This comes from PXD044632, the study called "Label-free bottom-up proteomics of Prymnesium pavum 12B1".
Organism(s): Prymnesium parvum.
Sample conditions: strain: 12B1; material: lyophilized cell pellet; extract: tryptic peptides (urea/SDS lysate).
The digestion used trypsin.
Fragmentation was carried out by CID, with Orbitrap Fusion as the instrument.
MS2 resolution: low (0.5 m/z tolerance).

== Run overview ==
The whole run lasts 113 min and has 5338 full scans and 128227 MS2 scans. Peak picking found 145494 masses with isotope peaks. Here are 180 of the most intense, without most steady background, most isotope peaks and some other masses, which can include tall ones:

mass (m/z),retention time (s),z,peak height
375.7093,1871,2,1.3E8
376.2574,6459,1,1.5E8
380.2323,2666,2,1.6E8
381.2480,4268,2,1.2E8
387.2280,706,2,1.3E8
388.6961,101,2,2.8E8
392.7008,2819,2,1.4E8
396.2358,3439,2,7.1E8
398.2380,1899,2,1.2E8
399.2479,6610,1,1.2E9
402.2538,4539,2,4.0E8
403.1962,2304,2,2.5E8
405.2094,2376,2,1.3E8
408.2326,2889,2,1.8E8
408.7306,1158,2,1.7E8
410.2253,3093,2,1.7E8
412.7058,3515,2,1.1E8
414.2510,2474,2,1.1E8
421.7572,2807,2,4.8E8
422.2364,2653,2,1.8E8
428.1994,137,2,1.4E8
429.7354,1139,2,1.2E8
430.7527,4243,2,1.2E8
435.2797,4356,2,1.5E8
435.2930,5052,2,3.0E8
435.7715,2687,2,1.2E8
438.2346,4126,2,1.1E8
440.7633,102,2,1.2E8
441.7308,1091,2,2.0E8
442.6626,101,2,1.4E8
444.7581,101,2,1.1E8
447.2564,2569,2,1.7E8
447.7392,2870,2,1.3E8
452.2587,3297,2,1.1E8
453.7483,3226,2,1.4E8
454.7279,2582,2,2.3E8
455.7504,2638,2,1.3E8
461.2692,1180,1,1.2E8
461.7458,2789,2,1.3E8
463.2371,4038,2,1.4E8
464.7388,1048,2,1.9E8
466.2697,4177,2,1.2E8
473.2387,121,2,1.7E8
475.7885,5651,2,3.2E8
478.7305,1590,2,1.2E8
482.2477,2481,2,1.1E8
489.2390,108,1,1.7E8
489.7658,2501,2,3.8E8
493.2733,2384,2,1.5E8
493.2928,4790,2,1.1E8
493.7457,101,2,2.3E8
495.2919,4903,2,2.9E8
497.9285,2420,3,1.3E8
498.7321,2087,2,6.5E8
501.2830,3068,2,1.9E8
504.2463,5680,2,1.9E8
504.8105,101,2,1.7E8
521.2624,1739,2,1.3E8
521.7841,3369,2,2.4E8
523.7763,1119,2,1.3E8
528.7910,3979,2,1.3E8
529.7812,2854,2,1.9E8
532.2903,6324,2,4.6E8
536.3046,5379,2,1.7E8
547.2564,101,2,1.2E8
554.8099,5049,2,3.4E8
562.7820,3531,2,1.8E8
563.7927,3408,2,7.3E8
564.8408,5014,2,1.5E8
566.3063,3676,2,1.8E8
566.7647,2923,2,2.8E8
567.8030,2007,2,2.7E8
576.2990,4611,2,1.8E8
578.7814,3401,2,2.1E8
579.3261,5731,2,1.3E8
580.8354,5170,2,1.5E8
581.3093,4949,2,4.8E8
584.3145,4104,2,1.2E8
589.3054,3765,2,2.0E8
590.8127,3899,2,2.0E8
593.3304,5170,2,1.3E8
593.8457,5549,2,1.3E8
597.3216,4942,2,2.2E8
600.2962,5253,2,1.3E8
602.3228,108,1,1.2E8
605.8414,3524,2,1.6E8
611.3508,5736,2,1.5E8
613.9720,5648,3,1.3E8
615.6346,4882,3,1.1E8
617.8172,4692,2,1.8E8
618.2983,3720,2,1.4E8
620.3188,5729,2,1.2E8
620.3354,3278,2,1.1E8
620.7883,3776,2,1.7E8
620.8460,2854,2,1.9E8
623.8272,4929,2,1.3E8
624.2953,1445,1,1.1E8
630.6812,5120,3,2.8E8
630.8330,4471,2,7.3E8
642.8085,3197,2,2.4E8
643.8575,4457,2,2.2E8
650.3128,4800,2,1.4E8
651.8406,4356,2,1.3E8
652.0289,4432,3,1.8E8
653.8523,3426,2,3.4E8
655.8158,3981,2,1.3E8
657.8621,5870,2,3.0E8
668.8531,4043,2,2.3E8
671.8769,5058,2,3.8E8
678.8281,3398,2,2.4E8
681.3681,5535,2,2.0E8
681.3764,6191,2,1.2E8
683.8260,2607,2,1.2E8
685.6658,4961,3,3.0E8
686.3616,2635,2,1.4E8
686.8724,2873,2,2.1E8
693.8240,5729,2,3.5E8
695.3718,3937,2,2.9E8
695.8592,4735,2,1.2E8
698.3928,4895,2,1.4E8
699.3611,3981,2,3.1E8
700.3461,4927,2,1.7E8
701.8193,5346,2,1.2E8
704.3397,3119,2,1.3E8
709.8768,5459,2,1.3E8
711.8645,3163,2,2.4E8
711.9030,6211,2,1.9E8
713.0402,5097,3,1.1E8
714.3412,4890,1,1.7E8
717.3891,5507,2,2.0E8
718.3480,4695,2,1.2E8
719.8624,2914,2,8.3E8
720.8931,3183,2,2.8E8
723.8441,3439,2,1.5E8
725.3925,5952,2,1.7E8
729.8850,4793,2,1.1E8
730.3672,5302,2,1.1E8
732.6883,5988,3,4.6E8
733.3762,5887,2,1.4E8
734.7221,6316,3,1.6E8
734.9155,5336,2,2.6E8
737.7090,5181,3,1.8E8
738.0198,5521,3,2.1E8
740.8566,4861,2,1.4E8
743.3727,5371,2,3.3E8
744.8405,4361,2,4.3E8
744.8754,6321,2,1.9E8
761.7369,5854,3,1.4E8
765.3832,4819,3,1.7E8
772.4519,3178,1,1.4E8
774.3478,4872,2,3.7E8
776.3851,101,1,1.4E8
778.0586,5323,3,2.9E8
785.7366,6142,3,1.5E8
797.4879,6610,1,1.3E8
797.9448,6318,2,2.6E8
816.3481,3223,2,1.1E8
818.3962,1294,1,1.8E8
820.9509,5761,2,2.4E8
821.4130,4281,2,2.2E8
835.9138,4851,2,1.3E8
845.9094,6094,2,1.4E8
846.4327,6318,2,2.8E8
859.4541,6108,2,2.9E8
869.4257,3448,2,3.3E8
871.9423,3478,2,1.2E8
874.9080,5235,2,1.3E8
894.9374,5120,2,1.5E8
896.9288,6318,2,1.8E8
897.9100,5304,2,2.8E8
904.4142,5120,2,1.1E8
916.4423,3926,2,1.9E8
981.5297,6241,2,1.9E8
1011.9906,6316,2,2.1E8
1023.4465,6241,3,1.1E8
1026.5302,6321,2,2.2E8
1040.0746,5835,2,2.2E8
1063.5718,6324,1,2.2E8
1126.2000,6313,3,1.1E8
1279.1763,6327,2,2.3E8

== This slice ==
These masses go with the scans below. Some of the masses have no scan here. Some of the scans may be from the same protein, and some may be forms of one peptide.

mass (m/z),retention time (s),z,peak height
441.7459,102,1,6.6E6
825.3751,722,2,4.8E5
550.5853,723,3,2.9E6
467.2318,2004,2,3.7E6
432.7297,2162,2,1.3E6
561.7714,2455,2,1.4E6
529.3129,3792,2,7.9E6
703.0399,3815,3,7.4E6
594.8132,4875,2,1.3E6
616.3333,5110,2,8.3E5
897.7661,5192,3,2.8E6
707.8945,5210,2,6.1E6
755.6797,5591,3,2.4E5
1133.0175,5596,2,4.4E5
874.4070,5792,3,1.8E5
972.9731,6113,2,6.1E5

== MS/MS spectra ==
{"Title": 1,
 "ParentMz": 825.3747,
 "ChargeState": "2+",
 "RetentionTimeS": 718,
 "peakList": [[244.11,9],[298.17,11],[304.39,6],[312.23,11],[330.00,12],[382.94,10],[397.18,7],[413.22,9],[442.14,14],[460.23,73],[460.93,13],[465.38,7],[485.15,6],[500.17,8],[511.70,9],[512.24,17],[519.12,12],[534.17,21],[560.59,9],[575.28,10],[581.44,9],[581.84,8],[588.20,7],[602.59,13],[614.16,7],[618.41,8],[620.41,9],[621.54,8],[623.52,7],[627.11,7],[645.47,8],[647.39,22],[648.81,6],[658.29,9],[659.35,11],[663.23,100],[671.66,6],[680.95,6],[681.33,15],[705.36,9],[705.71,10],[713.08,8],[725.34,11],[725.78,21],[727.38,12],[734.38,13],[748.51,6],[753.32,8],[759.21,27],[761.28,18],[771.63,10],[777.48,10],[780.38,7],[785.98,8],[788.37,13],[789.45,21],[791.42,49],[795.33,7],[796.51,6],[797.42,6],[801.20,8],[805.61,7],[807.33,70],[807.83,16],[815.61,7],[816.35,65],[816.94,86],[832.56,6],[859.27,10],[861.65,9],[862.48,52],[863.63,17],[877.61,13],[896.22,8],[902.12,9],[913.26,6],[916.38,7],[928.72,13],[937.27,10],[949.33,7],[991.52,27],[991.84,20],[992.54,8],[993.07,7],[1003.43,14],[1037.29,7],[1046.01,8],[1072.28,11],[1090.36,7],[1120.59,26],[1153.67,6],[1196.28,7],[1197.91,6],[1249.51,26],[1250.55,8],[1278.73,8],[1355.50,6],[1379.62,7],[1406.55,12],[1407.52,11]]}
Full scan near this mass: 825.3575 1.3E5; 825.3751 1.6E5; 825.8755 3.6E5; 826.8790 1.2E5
Rank 1: EAAEEEEAGSSSTKPK
How sure: 0.99
Source protein: DEK-C domain-containing protein (AB1Y20_007084, A0AB34J0B0)
Ions assigned:
a3 or y2	244.11
b5-H2O	512.24
y6	647.39
b6	659.35
y14++	725.34
y7	734.38
b7	788.37
y8	791.42
precursor-H2O++	816.35
b8	859.27
y9	862.48
y9 isotope	863.63
b9	916.38
y10	991.52
b10	1003.43
b11	1090.36
y11	1120.59
y12	1249.51
y12 isotope	1250.55
b14	1406.55
b14 isotope	1407.52

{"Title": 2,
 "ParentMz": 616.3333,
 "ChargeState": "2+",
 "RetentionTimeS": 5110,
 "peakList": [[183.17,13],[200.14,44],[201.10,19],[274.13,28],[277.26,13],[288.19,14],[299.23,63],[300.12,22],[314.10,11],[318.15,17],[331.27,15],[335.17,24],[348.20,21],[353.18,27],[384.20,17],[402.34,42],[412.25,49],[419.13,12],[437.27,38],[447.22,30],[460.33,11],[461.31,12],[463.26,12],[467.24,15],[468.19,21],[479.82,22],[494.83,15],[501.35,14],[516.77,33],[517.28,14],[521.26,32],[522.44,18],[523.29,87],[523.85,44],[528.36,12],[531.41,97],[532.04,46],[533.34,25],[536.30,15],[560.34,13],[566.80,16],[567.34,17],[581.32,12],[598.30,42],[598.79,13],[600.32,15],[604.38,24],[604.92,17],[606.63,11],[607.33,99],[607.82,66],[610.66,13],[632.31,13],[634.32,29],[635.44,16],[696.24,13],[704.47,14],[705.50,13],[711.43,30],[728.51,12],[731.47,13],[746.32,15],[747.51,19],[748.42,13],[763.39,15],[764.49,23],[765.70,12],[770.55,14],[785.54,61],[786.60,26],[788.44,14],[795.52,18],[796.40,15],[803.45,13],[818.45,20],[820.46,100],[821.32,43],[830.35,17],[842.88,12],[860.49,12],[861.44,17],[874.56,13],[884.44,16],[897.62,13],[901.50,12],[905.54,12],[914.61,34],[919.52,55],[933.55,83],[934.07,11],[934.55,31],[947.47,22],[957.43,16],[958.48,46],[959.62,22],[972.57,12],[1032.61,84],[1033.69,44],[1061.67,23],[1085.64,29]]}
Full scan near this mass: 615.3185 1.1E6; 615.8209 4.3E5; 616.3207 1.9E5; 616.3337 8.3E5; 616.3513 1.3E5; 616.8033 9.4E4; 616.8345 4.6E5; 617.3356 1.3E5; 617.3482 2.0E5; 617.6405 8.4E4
Rank 1: AQVLGELWTSK
How sure: 0.99
Source protein: Ornithine aminotransferase (AB1Y20_013353, A0AB34IMZ0)
Ions assigned:
b2-NH3	183.17
b2	200.14
b3	299.23
y3	335.17
b4	412.25
y9++	516.77
y4	521.26
b6	598.30
precursor-H2O++	607.33
y5	634.32
y5 isotope	635.44
b7	711.43
y6	763.39
y7-NH3	803.45
y7	820.46
y7 isotope	821.32
b8	897.62
y8	933.55
y9	1032.61
y9 isotope	1033.69
b10	1085.64

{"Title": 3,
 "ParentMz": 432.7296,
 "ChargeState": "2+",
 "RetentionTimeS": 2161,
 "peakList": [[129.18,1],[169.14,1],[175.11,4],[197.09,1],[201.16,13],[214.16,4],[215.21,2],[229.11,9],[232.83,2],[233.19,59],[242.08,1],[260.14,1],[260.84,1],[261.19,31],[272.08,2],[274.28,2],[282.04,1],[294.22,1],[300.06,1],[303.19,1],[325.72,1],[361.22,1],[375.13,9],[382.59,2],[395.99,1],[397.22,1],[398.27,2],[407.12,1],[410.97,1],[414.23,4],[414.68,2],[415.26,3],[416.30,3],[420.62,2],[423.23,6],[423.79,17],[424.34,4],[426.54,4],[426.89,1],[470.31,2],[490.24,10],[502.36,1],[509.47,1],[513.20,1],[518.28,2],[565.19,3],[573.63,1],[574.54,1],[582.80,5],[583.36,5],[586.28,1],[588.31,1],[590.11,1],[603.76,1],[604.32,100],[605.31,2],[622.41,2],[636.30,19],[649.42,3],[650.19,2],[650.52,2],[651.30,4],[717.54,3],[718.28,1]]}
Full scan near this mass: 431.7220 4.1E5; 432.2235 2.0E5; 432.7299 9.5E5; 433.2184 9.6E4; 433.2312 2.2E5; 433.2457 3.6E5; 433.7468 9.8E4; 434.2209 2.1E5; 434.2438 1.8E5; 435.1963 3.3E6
Rank 1: FINDTVR
How sure: 0.98
Source protein: Cwf15/Cwc15 cell cycle control protein (AB1Y20_010950, A0AB34IUA1)
Ions assigned:
y1	175.11
a2	233.19
b2	261.19
y2	274.28
b3 or y3	375.13
precursor-H2O++	423.79
y4 or b4	490.24
y5	604.32
y5 isotope	605.31
y6	717.54

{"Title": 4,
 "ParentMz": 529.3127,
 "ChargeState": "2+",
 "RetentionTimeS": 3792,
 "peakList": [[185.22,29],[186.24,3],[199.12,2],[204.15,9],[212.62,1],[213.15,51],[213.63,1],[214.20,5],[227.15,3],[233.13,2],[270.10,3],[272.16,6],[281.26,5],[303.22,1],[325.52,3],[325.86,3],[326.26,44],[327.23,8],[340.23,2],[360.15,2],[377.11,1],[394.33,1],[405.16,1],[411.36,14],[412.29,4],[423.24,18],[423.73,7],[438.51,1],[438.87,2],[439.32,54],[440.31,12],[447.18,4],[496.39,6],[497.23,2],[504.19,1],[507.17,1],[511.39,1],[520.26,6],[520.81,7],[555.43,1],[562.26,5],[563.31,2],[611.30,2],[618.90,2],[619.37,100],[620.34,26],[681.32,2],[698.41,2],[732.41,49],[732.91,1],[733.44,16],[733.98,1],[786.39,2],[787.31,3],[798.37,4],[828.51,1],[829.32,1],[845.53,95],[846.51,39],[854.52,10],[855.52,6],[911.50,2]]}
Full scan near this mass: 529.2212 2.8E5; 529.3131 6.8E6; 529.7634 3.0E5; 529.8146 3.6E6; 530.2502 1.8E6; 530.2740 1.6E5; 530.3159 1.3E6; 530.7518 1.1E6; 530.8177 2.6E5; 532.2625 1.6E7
Rank 1: VIILGDSGVGK
How sure: 0.50
Source protein: Uncharacterized protein (AB1Y20_016688, A0AB34IBH6), if the peptide is right
Ions assigned:
a2	185.22
y2	204.15
b2	213.15
b3	326.26
y4	360.15
a4	411.36
y9++	423.24
b4	439.32
b4 isotope	440.31
y5	447.18
b5	496.39
b5 isotope	497.23
precursor-H2O++	520.26
y6	562.26
y6 isotope	563.31
y7	619.37
y7 isotope	620.34
y8	732.41
y9	845.53
y9 isotope	846.51
b9	854.52
b9 isotope	855.52

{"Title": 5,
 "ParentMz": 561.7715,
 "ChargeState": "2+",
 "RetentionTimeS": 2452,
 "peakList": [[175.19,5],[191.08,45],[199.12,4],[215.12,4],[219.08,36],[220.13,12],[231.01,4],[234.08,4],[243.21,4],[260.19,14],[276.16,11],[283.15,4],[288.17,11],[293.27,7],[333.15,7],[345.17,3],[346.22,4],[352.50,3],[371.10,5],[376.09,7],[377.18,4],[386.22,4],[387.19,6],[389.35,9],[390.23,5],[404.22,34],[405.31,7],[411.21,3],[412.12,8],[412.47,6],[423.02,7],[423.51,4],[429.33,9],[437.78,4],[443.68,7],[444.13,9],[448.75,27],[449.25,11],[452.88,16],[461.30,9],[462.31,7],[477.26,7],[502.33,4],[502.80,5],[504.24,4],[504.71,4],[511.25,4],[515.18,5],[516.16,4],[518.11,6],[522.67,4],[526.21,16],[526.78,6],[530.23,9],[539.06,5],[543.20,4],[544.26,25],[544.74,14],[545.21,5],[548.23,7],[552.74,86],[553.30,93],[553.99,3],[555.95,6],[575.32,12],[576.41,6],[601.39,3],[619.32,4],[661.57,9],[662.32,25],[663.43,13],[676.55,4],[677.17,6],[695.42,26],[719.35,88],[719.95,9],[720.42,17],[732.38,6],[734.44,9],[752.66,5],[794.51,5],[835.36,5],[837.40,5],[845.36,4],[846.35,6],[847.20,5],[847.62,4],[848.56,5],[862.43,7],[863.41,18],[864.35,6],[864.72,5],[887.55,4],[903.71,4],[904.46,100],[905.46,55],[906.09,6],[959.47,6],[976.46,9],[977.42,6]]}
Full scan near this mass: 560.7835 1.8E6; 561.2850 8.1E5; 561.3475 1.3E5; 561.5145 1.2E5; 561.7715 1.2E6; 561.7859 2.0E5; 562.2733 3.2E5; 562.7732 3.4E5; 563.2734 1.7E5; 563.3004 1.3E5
Rank 1: AFGQGSADEIK
How sure: 0.99
Source protein: Cwf15/Cwc15 cell cycle control protein (AB1Y20_010950, A0AB34IUA1)
Ions assigned:
a2	191.08
b2	219.08
y2-NH3	243.21
y2	260.19
b3	276.16
y5++	288.17
b4-H2O	386.22
b4-NH3	387.19
y3	389.35
b4	404.22
b4 isotope	405.31
y9++	452.88
b5	461.30
y4	504.24
y10++	526.21
b6-H2O	530.23
b6	548.23
precursor-H2O++	552.74
y5	575.32
y5 isotope	576.41
b7	619.32
y6	662.32
y6 isotope	663.43
y7	719.35
b8	734.44
b9-H2O	845.36
b9-NH3	846.35
b9	863.41
b9 isotope	864.35
y9	904.46
y9 isotope	905.46
b10-NH3	959.47
b10	976.46
b10 isotope	977.42

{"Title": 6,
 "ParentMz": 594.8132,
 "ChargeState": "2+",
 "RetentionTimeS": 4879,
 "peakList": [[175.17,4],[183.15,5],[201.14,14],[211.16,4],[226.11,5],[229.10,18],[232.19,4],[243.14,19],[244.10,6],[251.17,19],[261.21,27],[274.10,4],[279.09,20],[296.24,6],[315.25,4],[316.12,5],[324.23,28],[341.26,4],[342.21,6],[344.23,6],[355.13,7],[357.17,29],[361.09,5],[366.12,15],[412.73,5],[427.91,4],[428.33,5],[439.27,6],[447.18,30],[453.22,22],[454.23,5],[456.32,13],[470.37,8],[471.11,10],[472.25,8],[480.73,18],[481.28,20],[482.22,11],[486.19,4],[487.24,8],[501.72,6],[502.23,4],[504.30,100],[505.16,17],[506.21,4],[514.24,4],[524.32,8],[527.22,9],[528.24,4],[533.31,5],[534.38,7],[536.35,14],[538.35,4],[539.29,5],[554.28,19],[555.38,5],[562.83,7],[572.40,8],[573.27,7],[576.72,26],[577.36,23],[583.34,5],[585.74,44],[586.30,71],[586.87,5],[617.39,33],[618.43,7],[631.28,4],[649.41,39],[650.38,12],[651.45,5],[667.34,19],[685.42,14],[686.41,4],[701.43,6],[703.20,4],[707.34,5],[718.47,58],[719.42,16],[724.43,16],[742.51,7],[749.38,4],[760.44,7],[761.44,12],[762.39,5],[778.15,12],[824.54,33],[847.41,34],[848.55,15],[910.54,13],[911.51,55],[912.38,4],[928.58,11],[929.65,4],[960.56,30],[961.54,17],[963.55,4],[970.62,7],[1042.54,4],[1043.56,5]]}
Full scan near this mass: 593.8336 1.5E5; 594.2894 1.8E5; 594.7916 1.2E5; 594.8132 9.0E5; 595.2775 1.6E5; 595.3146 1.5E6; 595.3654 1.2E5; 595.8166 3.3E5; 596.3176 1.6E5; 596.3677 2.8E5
Rank 1: EVLETLGWNK
How sure: 0.99
Source protein: Methyltransferase FkbM domain-containing protein (AB1Y20_007468, A0AB34IYP6)
Ions assigned:
a2	201.14
b2-H2O	211.16
b2	229.10
y2-H2O	243.14
y2	261.21
b3-H2O	324.23
b3	342.21
y3	447.18
b4-H2O	453.22
b4-H2O isotope	454.23
y8++	480.73
y4-NH3	487.24
y4	504.30
y4 isotope	505.16
b5-H2O	554.28
b5-H2O isotope	555.38
b5	572.40
precursor-H2O++	585.74
y5	617.39
y5 isotope	618.43
b6-H2O	667.34
b6	685.42
b6 isotope	686.41
y6-NH3	701.43
y6	718.47
y6 isotope	719.42
b7-H2O	724.43
b7	742.51
y7	847.41
y7 isotope	848.55
b8-H2O	910.54
b8	928.58
b8 isotope	929.65
y8	960.56
y8 isotope	961.54
b9	1042.54

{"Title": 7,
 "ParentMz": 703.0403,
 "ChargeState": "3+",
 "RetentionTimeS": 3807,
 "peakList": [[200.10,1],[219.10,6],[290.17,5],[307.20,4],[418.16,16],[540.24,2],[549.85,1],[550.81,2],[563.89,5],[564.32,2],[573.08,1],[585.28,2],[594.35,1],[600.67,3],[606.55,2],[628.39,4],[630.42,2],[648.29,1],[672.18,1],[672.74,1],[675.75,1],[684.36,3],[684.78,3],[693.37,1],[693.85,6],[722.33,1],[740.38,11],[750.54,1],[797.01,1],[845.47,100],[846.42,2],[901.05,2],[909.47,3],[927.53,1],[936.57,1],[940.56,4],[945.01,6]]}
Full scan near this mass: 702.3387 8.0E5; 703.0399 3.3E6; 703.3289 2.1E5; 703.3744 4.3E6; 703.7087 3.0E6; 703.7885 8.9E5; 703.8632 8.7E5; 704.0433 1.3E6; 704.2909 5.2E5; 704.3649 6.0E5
Rank 1: unidentified

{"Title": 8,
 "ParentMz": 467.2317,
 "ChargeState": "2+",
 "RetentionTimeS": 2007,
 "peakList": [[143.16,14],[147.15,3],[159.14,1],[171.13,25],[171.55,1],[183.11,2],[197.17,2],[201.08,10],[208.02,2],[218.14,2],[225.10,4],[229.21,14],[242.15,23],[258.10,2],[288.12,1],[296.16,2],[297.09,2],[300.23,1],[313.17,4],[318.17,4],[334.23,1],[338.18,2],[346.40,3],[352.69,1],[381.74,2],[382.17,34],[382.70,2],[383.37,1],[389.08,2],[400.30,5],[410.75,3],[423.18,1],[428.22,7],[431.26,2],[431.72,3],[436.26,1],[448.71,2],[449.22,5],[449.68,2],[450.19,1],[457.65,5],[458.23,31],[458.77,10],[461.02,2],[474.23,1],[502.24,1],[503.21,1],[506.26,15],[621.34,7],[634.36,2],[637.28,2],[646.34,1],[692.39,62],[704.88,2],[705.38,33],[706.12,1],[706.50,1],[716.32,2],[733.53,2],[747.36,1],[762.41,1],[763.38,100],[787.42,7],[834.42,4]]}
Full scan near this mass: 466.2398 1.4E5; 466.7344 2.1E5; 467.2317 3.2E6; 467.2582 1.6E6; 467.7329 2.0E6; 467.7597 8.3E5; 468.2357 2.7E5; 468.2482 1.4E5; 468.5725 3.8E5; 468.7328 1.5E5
Rank 1: AVAWC(cam)QAK
How sure: 0.99
Source protein: Uncharacterized protein (AB1Y20_016688, A0AB34IBH6)
Ions assigned:
a2	143.16
y1	147.15
b2	171.13
y2-NH3	201.08
y2	218.14
b3-NH3	225.10
b3	242.15
y6++	382.17
a4	400.30
b4	428.22
y7++	431.72
precursor-H2O++	458.23
y4	506.26
y5	692.39
y6	763.38
b7	787.42

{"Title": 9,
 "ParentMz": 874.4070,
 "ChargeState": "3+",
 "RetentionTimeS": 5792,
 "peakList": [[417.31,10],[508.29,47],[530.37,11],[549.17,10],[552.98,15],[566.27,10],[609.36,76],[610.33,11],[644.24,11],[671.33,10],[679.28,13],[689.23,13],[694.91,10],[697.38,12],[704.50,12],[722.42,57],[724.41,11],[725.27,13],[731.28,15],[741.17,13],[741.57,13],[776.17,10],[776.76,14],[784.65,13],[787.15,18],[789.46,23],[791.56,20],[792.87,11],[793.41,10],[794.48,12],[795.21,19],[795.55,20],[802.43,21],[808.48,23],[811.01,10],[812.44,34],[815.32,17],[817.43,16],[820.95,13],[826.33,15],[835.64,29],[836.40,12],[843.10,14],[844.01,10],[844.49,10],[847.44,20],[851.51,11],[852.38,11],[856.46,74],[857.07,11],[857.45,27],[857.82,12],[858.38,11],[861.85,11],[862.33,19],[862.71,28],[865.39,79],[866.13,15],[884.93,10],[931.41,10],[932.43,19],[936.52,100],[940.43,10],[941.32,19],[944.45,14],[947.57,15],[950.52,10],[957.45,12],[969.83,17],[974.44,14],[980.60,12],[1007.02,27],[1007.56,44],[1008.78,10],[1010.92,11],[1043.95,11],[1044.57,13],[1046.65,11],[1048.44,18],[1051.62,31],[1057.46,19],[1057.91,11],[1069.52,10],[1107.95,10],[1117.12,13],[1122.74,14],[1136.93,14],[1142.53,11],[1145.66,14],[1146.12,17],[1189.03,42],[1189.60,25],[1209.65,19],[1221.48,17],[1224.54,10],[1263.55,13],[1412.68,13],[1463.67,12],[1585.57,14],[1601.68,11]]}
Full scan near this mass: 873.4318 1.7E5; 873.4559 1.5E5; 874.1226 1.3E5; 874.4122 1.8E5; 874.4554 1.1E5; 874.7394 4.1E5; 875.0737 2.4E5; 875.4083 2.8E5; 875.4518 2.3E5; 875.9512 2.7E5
Rank 1: MLSGPDGHPMC(cam)QTSADTLLTGLYR
How sure: 0.99
Source protein: Spermatogenesis-associated protein 4 (AB1Y20_013599, A0AB34II94)
Ions assigned:
y4	508.29
y5	609.36
y5 isotope	610.33
y6	722.42
y7	835.64
y15-H2O++	856.46
y15++	865.39
y8	936.52
b18++	950.52
b19++	1007.02
y18++	1010.92
y9	1051.62
b20++	1057.46
y20++	1117.12
y10	1122.74
b22++	1142.53
y21++	1145.66
y22++	1189.03
y11	1209.65
b23++	1224.54
b13	1412.68

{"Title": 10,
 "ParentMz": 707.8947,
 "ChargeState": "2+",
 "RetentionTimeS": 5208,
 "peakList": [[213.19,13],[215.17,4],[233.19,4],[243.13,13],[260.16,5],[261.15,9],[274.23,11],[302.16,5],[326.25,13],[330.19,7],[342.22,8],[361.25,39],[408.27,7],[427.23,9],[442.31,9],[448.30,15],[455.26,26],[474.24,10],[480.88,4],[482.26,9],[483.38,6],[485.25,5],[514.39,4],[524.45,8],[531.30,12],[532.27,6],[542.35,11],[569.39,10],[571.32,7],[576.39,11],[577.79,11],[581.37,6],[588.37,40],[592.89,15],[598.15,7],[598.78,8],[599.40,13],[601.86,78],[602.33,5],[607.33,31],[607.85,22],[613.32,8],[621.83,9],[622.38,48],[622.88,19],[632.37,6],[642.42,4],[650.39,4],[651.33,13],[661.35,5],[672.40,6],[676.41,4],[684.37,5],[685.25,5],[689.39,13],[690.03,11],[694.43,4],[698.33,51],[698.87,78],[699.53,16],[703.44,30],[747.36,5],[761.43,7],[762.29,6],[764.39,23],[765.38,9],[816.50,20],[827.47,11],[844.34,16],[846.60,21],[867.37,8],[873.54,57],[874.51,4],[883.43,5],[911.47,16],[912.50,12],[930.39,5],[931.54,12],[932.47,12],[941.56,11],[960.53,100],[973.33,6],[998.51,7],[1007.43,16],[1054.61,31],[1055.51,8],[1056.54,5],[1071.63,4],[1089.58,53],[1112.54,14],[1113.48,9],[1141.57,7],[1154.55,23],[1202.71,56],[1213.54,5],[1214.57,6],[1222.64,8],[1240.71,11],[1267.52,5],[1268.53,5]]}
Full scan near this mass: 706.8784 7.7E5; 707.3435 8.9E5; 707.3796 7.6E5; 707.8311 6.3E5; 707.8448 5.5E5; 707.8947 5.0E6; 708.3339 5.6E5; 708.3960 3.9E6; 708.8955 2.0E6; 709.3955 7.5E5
Rank 1: IVLESGLDNLSVR
How sure: 0.99
Source protein: DEK-C domain-containing protein (AB1Y20_007084, A0AB34J0B0)
Ions assigned:
b2	213.19
y2	274.23
b3	326.25
y3	361.25
a4	427.23
b4	455.26
y4	474.24
y9++	480.88
a5	514.39
b5-H2O	524.45
b5	542.35
b6-H2O	581.37
y5	588.37
b6	599.40
y11++	601.86
y12++	651.33
b7-H2O	694.43
precursor-H2O++	698.87
y6	703.44
y7	816.50
b8	827.47
y8	873.54
y8 isotope	874.51
b9	941.56
y9	960.53
b10	1054.61
b10 isotope	1055.51
y10-H2O	1071.63
y10	1089.58
b11	1141.57
y11	1202.71
b12-H2O	1222.64
b12	1240.71

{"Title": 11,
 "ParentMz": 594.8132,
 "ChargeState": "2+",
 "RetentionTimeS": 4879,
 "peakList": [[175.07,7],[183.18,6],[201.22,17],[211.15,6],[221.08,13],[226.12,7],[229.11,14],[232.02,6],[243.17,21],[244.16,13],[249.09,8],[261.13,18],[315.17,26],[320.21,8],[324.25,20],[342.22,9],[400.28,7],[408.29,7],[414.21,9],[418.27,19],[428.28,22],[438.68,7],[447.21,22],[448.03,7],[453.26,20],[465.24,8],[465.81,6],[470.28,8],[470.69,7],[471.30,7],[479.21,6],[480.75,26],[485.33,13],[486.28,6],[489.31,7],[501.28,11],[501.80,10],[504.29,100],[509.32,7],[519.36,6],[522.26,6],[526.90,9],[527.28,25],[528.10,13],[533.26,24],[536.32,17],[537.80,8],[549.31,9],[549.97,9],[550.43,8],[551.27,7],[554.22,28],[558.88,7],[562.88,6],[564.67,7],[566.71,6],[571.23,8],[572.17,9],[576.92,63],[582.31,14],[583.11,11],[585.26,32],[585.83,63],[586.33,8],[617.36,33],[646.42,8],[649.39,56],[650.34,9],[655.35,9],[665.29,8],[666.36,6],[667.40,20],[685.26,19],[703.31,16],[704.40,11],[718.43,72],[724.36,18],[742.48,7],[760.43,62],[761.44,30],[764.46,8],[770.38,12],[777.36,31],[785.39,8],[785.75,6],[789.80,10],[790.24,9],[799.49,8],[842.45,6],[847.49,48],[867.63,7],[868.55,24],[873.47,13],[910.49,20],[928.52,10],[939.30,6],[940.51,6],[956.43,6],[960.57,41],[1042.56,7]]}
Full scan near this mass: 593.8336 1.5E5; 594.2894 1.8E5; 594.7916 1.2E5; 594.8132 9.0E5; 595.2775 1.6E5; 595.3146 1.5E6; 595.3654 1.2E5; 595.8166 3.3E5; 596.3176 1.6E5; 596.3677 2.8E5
Same precursor as scan 6 and at about the same time. The peaks in common include scan 6's y2, y3, y4, y5, y6, y7, y8 and y8++.
Rank 1: EVLETLGWNK
How sure: 0.99
Source protein: Methyltransferase FkbM domain-containing protein (AB1Y20_007468, A0AB34IYP6)
Ions assigned:
a2	201.22
b2-H2O	211.15
b2	229.11
y2-H2O	243.17
y2	261.13
b3-H2O	324.25
b3	342.22
y3	447.21
y3 isotope	448.03
b4-H2O	453.26
b4	471.30
y8++	480.75
y4	504.29
b5-H2O	554.22
precursor-H2O++	585.83
y5	617.36
b6-H2O	667.40
y6	718.43
b7-H2O	724.36
b7	742.48
y7	847.49
b8-H2O	910.49
b8	928.52
y8	960.57

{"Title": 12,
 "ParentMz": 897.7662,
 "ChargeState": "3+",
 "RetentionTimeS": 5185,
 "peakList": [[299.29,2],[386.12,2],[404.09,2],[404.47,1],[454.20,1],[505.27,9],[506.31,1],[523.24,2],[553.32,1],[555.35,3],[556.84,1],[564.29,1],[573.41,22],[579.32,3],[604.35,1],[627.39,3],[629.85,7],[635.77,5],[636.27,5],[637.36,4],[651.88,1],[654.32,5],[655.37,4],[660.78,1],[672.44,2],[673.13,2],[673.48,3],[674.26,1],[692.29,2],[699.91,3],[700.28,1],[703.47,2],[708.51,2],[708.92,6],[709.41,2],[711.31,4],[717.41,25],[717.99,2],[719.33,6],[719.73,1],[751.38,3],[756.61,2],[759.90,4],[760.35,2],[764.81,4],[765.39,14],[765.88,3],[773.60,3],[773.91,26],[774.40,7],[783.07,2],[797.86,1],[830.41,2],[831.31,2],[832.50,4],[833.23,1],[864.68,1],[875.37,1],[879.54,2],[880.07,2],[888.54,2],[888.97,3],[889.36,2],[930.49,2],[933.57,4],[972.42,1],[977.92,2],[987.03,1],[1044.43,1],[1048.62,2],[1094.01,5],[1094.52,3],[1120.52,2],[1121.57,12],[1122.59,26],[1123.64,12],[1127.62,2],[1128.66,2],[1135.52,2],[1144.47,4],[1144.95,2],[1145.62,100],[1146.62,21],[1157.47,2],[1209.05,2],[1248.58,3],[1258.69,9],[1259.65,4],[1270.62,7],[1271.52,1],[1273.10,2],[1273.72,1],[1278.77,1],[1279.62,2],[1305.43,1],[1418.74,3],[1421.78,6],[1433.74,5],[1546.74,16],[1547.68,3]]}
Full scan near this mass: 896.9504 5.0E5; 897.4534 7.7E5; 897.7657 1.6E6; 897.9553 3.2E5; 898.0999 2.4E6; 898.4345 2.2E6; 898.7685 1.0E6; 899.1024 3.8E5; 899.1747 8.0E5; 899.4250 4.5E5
Rank 1: NALKQDNEEDIYLPDTIDVTEQK
How sure: 0.99
Source protein: Uncharacterized protein (AB1Y20_016688, A0AB34IBH6)
Ions assigned:
y4	505.27
y4 isotope	506.31
b5	555.35
y10++	573.41
b10++	579.32
y11++	629.85
b11++	635.77
y12++	711.31
b12++	717.41
y6	719.33
b13++	773.91
y7	832.50
b15++	880.07
y8	933.57
b19++	1094.01
y10-H2O	1127.62
y10-H2O isotope	1128.66
y10	1145.62
y10 isotope	1146.62
b21++	1209.05
y11	1258.69
y11 isotope	1259.65
b11	1270.62
b11 isotope	1271.52
b22++	1273.10
y12	1421.78
b12	1433.74
b13	1546.74
b13 isotope	1547.68

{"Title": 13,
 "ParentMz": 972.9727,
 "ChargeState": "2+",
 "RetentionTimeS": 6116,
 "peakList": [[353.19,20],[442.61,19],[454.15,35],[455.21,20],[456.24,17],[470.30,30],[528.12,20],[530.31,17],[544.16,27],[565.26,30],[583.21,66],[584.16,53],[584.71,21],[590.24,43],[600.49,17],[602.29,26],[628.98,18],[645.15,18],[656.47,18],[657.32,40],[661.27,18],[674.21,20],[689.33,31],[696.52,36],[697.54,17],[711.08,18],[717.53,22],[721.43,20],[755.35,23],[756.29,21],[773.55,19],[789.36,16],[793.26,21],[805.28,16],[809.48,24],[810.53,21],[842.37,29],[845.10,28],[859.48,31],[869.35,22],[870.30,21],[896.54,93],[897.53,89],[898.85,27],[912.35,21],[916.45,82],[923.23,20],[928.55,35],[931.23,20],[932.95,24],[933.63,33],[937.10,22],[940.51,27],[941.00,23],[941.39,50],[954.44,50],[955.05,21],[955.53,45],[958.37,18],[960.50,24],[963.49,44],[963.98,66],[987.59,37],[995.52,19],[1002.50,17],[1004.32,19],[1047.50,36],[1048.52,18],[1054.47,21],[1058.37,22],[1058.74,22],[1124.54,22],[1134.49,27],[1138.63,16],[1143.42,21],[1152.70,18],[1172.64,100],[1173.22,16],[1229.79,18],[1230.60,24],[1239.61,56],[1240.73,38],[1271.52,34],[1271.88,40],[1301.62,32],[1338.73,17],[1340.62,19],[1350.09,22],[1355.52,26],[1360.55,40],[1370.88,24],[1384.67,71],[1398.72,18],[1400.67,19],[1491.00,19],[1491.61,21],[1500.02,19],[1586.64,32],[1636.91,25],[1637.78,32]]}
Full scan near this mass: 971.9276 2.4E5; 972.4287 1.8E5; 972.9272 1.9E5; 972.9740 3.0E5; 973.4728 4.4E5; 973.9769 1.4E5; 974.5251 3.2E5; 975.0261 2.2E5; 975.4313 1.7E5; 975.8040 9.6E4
Rank 1: QSDDDIVNAANLVDTLNK
How sure: 0.99
Source protein: Uncharacterized protein (AB1Y20_021811, A0AB34JN90)
Ions assigned:
b5-NH3	544.16
y5	590.24
b6	674.21
y6	689.33
b7-H2O	755.35
b8-H2O	869.35
y8	916.45
b9	958.37
precursor-H2O++	963.98
y9	987.59
y10	1058.37
b11	1143.42
y11	1172.64
y12	1271.88
b13	1355.52
y13	1384.67

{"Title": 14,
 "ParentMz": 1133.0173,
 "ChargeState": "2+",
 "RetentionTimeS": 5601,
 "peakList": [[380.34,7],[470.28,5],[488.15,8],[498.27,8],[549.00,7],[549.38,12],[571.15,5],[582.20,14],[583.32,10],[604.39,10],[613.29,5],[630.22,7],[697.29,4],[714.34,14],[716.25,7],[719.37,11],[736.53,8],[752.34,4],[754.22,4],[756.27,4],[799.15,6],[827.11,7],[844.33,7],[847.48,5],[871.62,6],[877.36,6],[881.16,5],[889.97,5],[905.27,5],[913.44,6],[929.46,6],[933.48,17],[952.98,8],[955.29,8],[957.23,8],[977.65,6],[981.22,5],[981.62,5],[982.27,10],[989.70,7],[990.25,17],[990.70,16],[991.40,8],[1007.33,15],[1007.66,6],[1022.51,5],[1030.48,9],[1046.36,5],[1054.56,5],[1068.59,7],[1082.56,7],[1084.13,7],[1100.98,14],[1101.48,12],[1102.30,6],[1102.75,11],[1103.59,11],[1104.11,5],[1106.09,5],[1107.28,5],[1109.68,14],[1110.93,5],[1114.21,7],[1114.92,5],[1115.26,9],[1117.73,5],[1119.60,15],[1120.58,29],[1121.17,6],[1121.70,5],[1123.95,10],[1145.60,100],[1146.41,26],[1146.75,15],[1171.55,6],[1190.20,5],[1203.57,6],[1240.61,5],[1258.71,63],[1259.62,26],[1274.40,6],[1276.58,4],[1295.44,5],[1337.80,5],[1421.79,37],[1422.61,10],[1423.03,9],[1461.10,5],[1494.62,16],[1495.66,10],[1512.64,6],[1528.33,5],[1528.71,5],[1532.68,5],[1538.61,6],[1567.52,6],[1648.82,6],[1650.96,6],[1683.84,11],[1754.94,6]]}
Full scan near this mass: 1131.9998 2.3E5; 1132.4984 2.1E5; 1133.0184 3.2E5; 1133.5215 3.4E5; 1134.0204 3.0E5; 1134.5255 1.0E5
Compared with scan 12, the neutral mass is about 426.26 Da lighter. Shared peaks include scan 12's y6, y8, y10, y11 and y12. Moved by the same mass: that scan's b11 to 844.33 (b7 here), b12 to 1007.33 (b8 here), b13 to 1120.58 (b9 here).
Rank 1: QDNEEDIYLPDTIDVTEQK
How sure: 0.90
Source protein: Uncharacterized protein (AB1Y20_016688, A0AB34IBH6)
Ions assigned:
b4-NH3	470.28
y5	604.39
b6-NH3	714.34
y6	719.37
b7	844.33
y15++	889.97
y8	933.48
b8	1007.33
y9-H2O	1030.48
b9	1120.58
precursor-H2O++	1123.95
y10	1145.60
y10 isotope	1146.41
y11-H2O	1240.61
y11	1258.71
y11 isotope	1259.62
y12	1421.79
y12 isotope	1422.61
b13-H2O	1528.71

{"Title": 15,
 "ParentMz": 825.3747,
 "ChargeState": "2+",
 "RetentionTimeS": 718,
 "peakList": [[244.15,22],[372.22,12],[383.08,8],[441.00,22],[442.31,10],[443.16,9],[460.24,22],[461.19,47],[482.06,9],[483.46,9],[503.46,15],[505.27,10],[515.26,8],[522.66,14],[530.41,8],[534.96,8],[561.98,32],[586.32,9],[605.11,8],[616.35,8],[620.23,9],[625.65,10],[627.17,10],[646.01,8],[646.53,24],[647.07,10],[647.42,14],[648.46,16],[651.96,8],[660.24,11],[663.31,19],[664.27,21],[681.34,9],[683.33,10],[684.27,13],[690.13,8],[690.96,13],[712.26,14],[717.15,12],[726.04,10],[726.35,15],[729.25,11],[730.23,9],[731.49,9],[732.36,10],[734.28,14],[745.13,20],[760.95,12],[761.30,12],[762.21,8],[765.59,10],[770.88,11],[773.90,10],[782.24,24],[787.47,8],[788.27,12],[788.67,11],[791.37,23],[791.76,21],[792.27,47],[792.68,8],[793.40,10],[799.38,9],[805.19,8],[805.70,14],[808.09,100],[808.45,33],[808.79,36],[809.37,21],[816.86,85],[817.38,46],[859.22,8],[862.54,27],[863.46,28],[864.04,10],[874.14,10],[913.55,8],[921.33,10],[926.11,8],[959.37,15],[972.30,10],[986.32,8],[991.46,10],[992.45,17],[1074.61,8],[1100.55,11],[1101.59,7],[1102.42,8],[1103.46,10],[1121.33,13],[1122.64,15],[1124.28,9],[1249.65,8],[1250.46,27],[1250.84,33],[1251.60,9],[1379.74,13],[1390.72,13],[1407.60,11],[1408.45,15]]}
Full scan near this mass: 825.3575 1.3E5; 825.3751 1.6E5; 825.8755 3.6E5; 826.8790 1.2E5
Same precursor as scan 1 and at about the same time. The peaks in common include that scan's b7, b8, y7, y8, y9, y10 and y12.
Rank 1: EAAEEEEAGSSSTKPK
How sure: 0.99
Source protein: DEK-C domain-containing protein (AB1Y20_007084, A0AB34J0B0)
Ions assigned:
y2 or a3	244.15
y3	372.22
b4-H2O	383.08
b5	530.41
y7	734.28
y15++	760.95
b7	788.27
y8	791.37
precursor-H2O++	816.86
b8	859.22
y9	862.54
b10-NH3	986.32
y10	991.46
y12	1249.65

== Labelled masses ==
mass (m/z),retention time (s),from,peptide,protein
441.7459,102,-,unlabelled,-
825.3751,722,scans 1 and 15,EAAEEEEAGSSSTKPK,DEK-C domain-containing protein (A0AB34J0B0)
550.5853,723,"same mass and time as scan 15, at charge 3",EAAEEEEAGSSSTKPK,DEK-C domain-containing protein (A0AB34J0B0)
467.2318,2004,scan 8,AVAWC(cam)QAK,Uncharacterized protein (A0AB34IBH6)
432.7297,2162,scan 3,FINDTVR,Cwf15/Cwc15 cell cycle control protein (A0AB34IUA1)
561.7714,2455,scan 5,AFGQGSADEIK,Cwf15/Cwc15 cell cycle control protein (A0AB34IUA1)
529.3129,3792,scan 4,VIILGDSGVGK (uncertain),"Uncharacterized protein (A0AB34IBH6), if the peptide is right"
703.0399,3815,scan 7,unlabelled,-
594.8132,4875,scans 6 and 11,EVLETLGWNK,Methyltransferase FkbM domain-containing protein (A0AB34IYP6)
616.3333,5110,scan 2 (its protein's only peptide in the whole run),AQVLGELWTSK,Ornithine aminotransferase (A0AB34IMZ0) (rests on one peptide)
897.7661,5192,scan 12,NALKQDNEEDIYLPDTIDVTEQK,Uncharacterized protein (A0AB34IBH6)
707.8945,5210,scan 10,IVLESGLDNLSVR,DEK-C domain-containing protein (A0AB34J0B0)
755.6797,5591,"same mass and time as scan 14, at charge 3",QDNEEDIYLPDTIDVTEQK,Uncharacterized protein (A0AB34IBH6)
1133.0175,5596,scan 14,QDNEEDIYLPDTIDVTEQK,Uncharacterized protein (A0AB34IBH6)
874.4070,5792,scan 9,MLSGPDGHPMC(cam)QTSADTLLTGLYR,Spermatogenesis-associated protein 4 (A0AB34II94)
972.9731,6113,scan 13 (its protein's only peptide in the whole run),QSDDDIVNAANLVDTLNK,Uncharacterized protein (A0AB34JN90) (rests on one peptide)

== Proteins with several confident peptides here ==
- Scans 1, 10 and 15: 2 peptides of DEK-C domain-containing protein (AB1Y20_007084, A0AB34J0B0). These scans cover residues 12-24 and 92-107 of its 197 residues.
- Scans 3 and 5: 2 peptides of Cwf15/Cwc15 cell cycle control protein (AB1Y20_010950, A0AB34IUA1). These scans cover residues 45-55 and 219-225 of its 238 residues.
- Scans 8, 12 and 14: 3 peptides of Uncharacterized protein (AB1Y20_016688, A0AB34IBH6). These scans cover residues 139-146 and 172-194 of its 204 residues. Scan 4 may belong here too.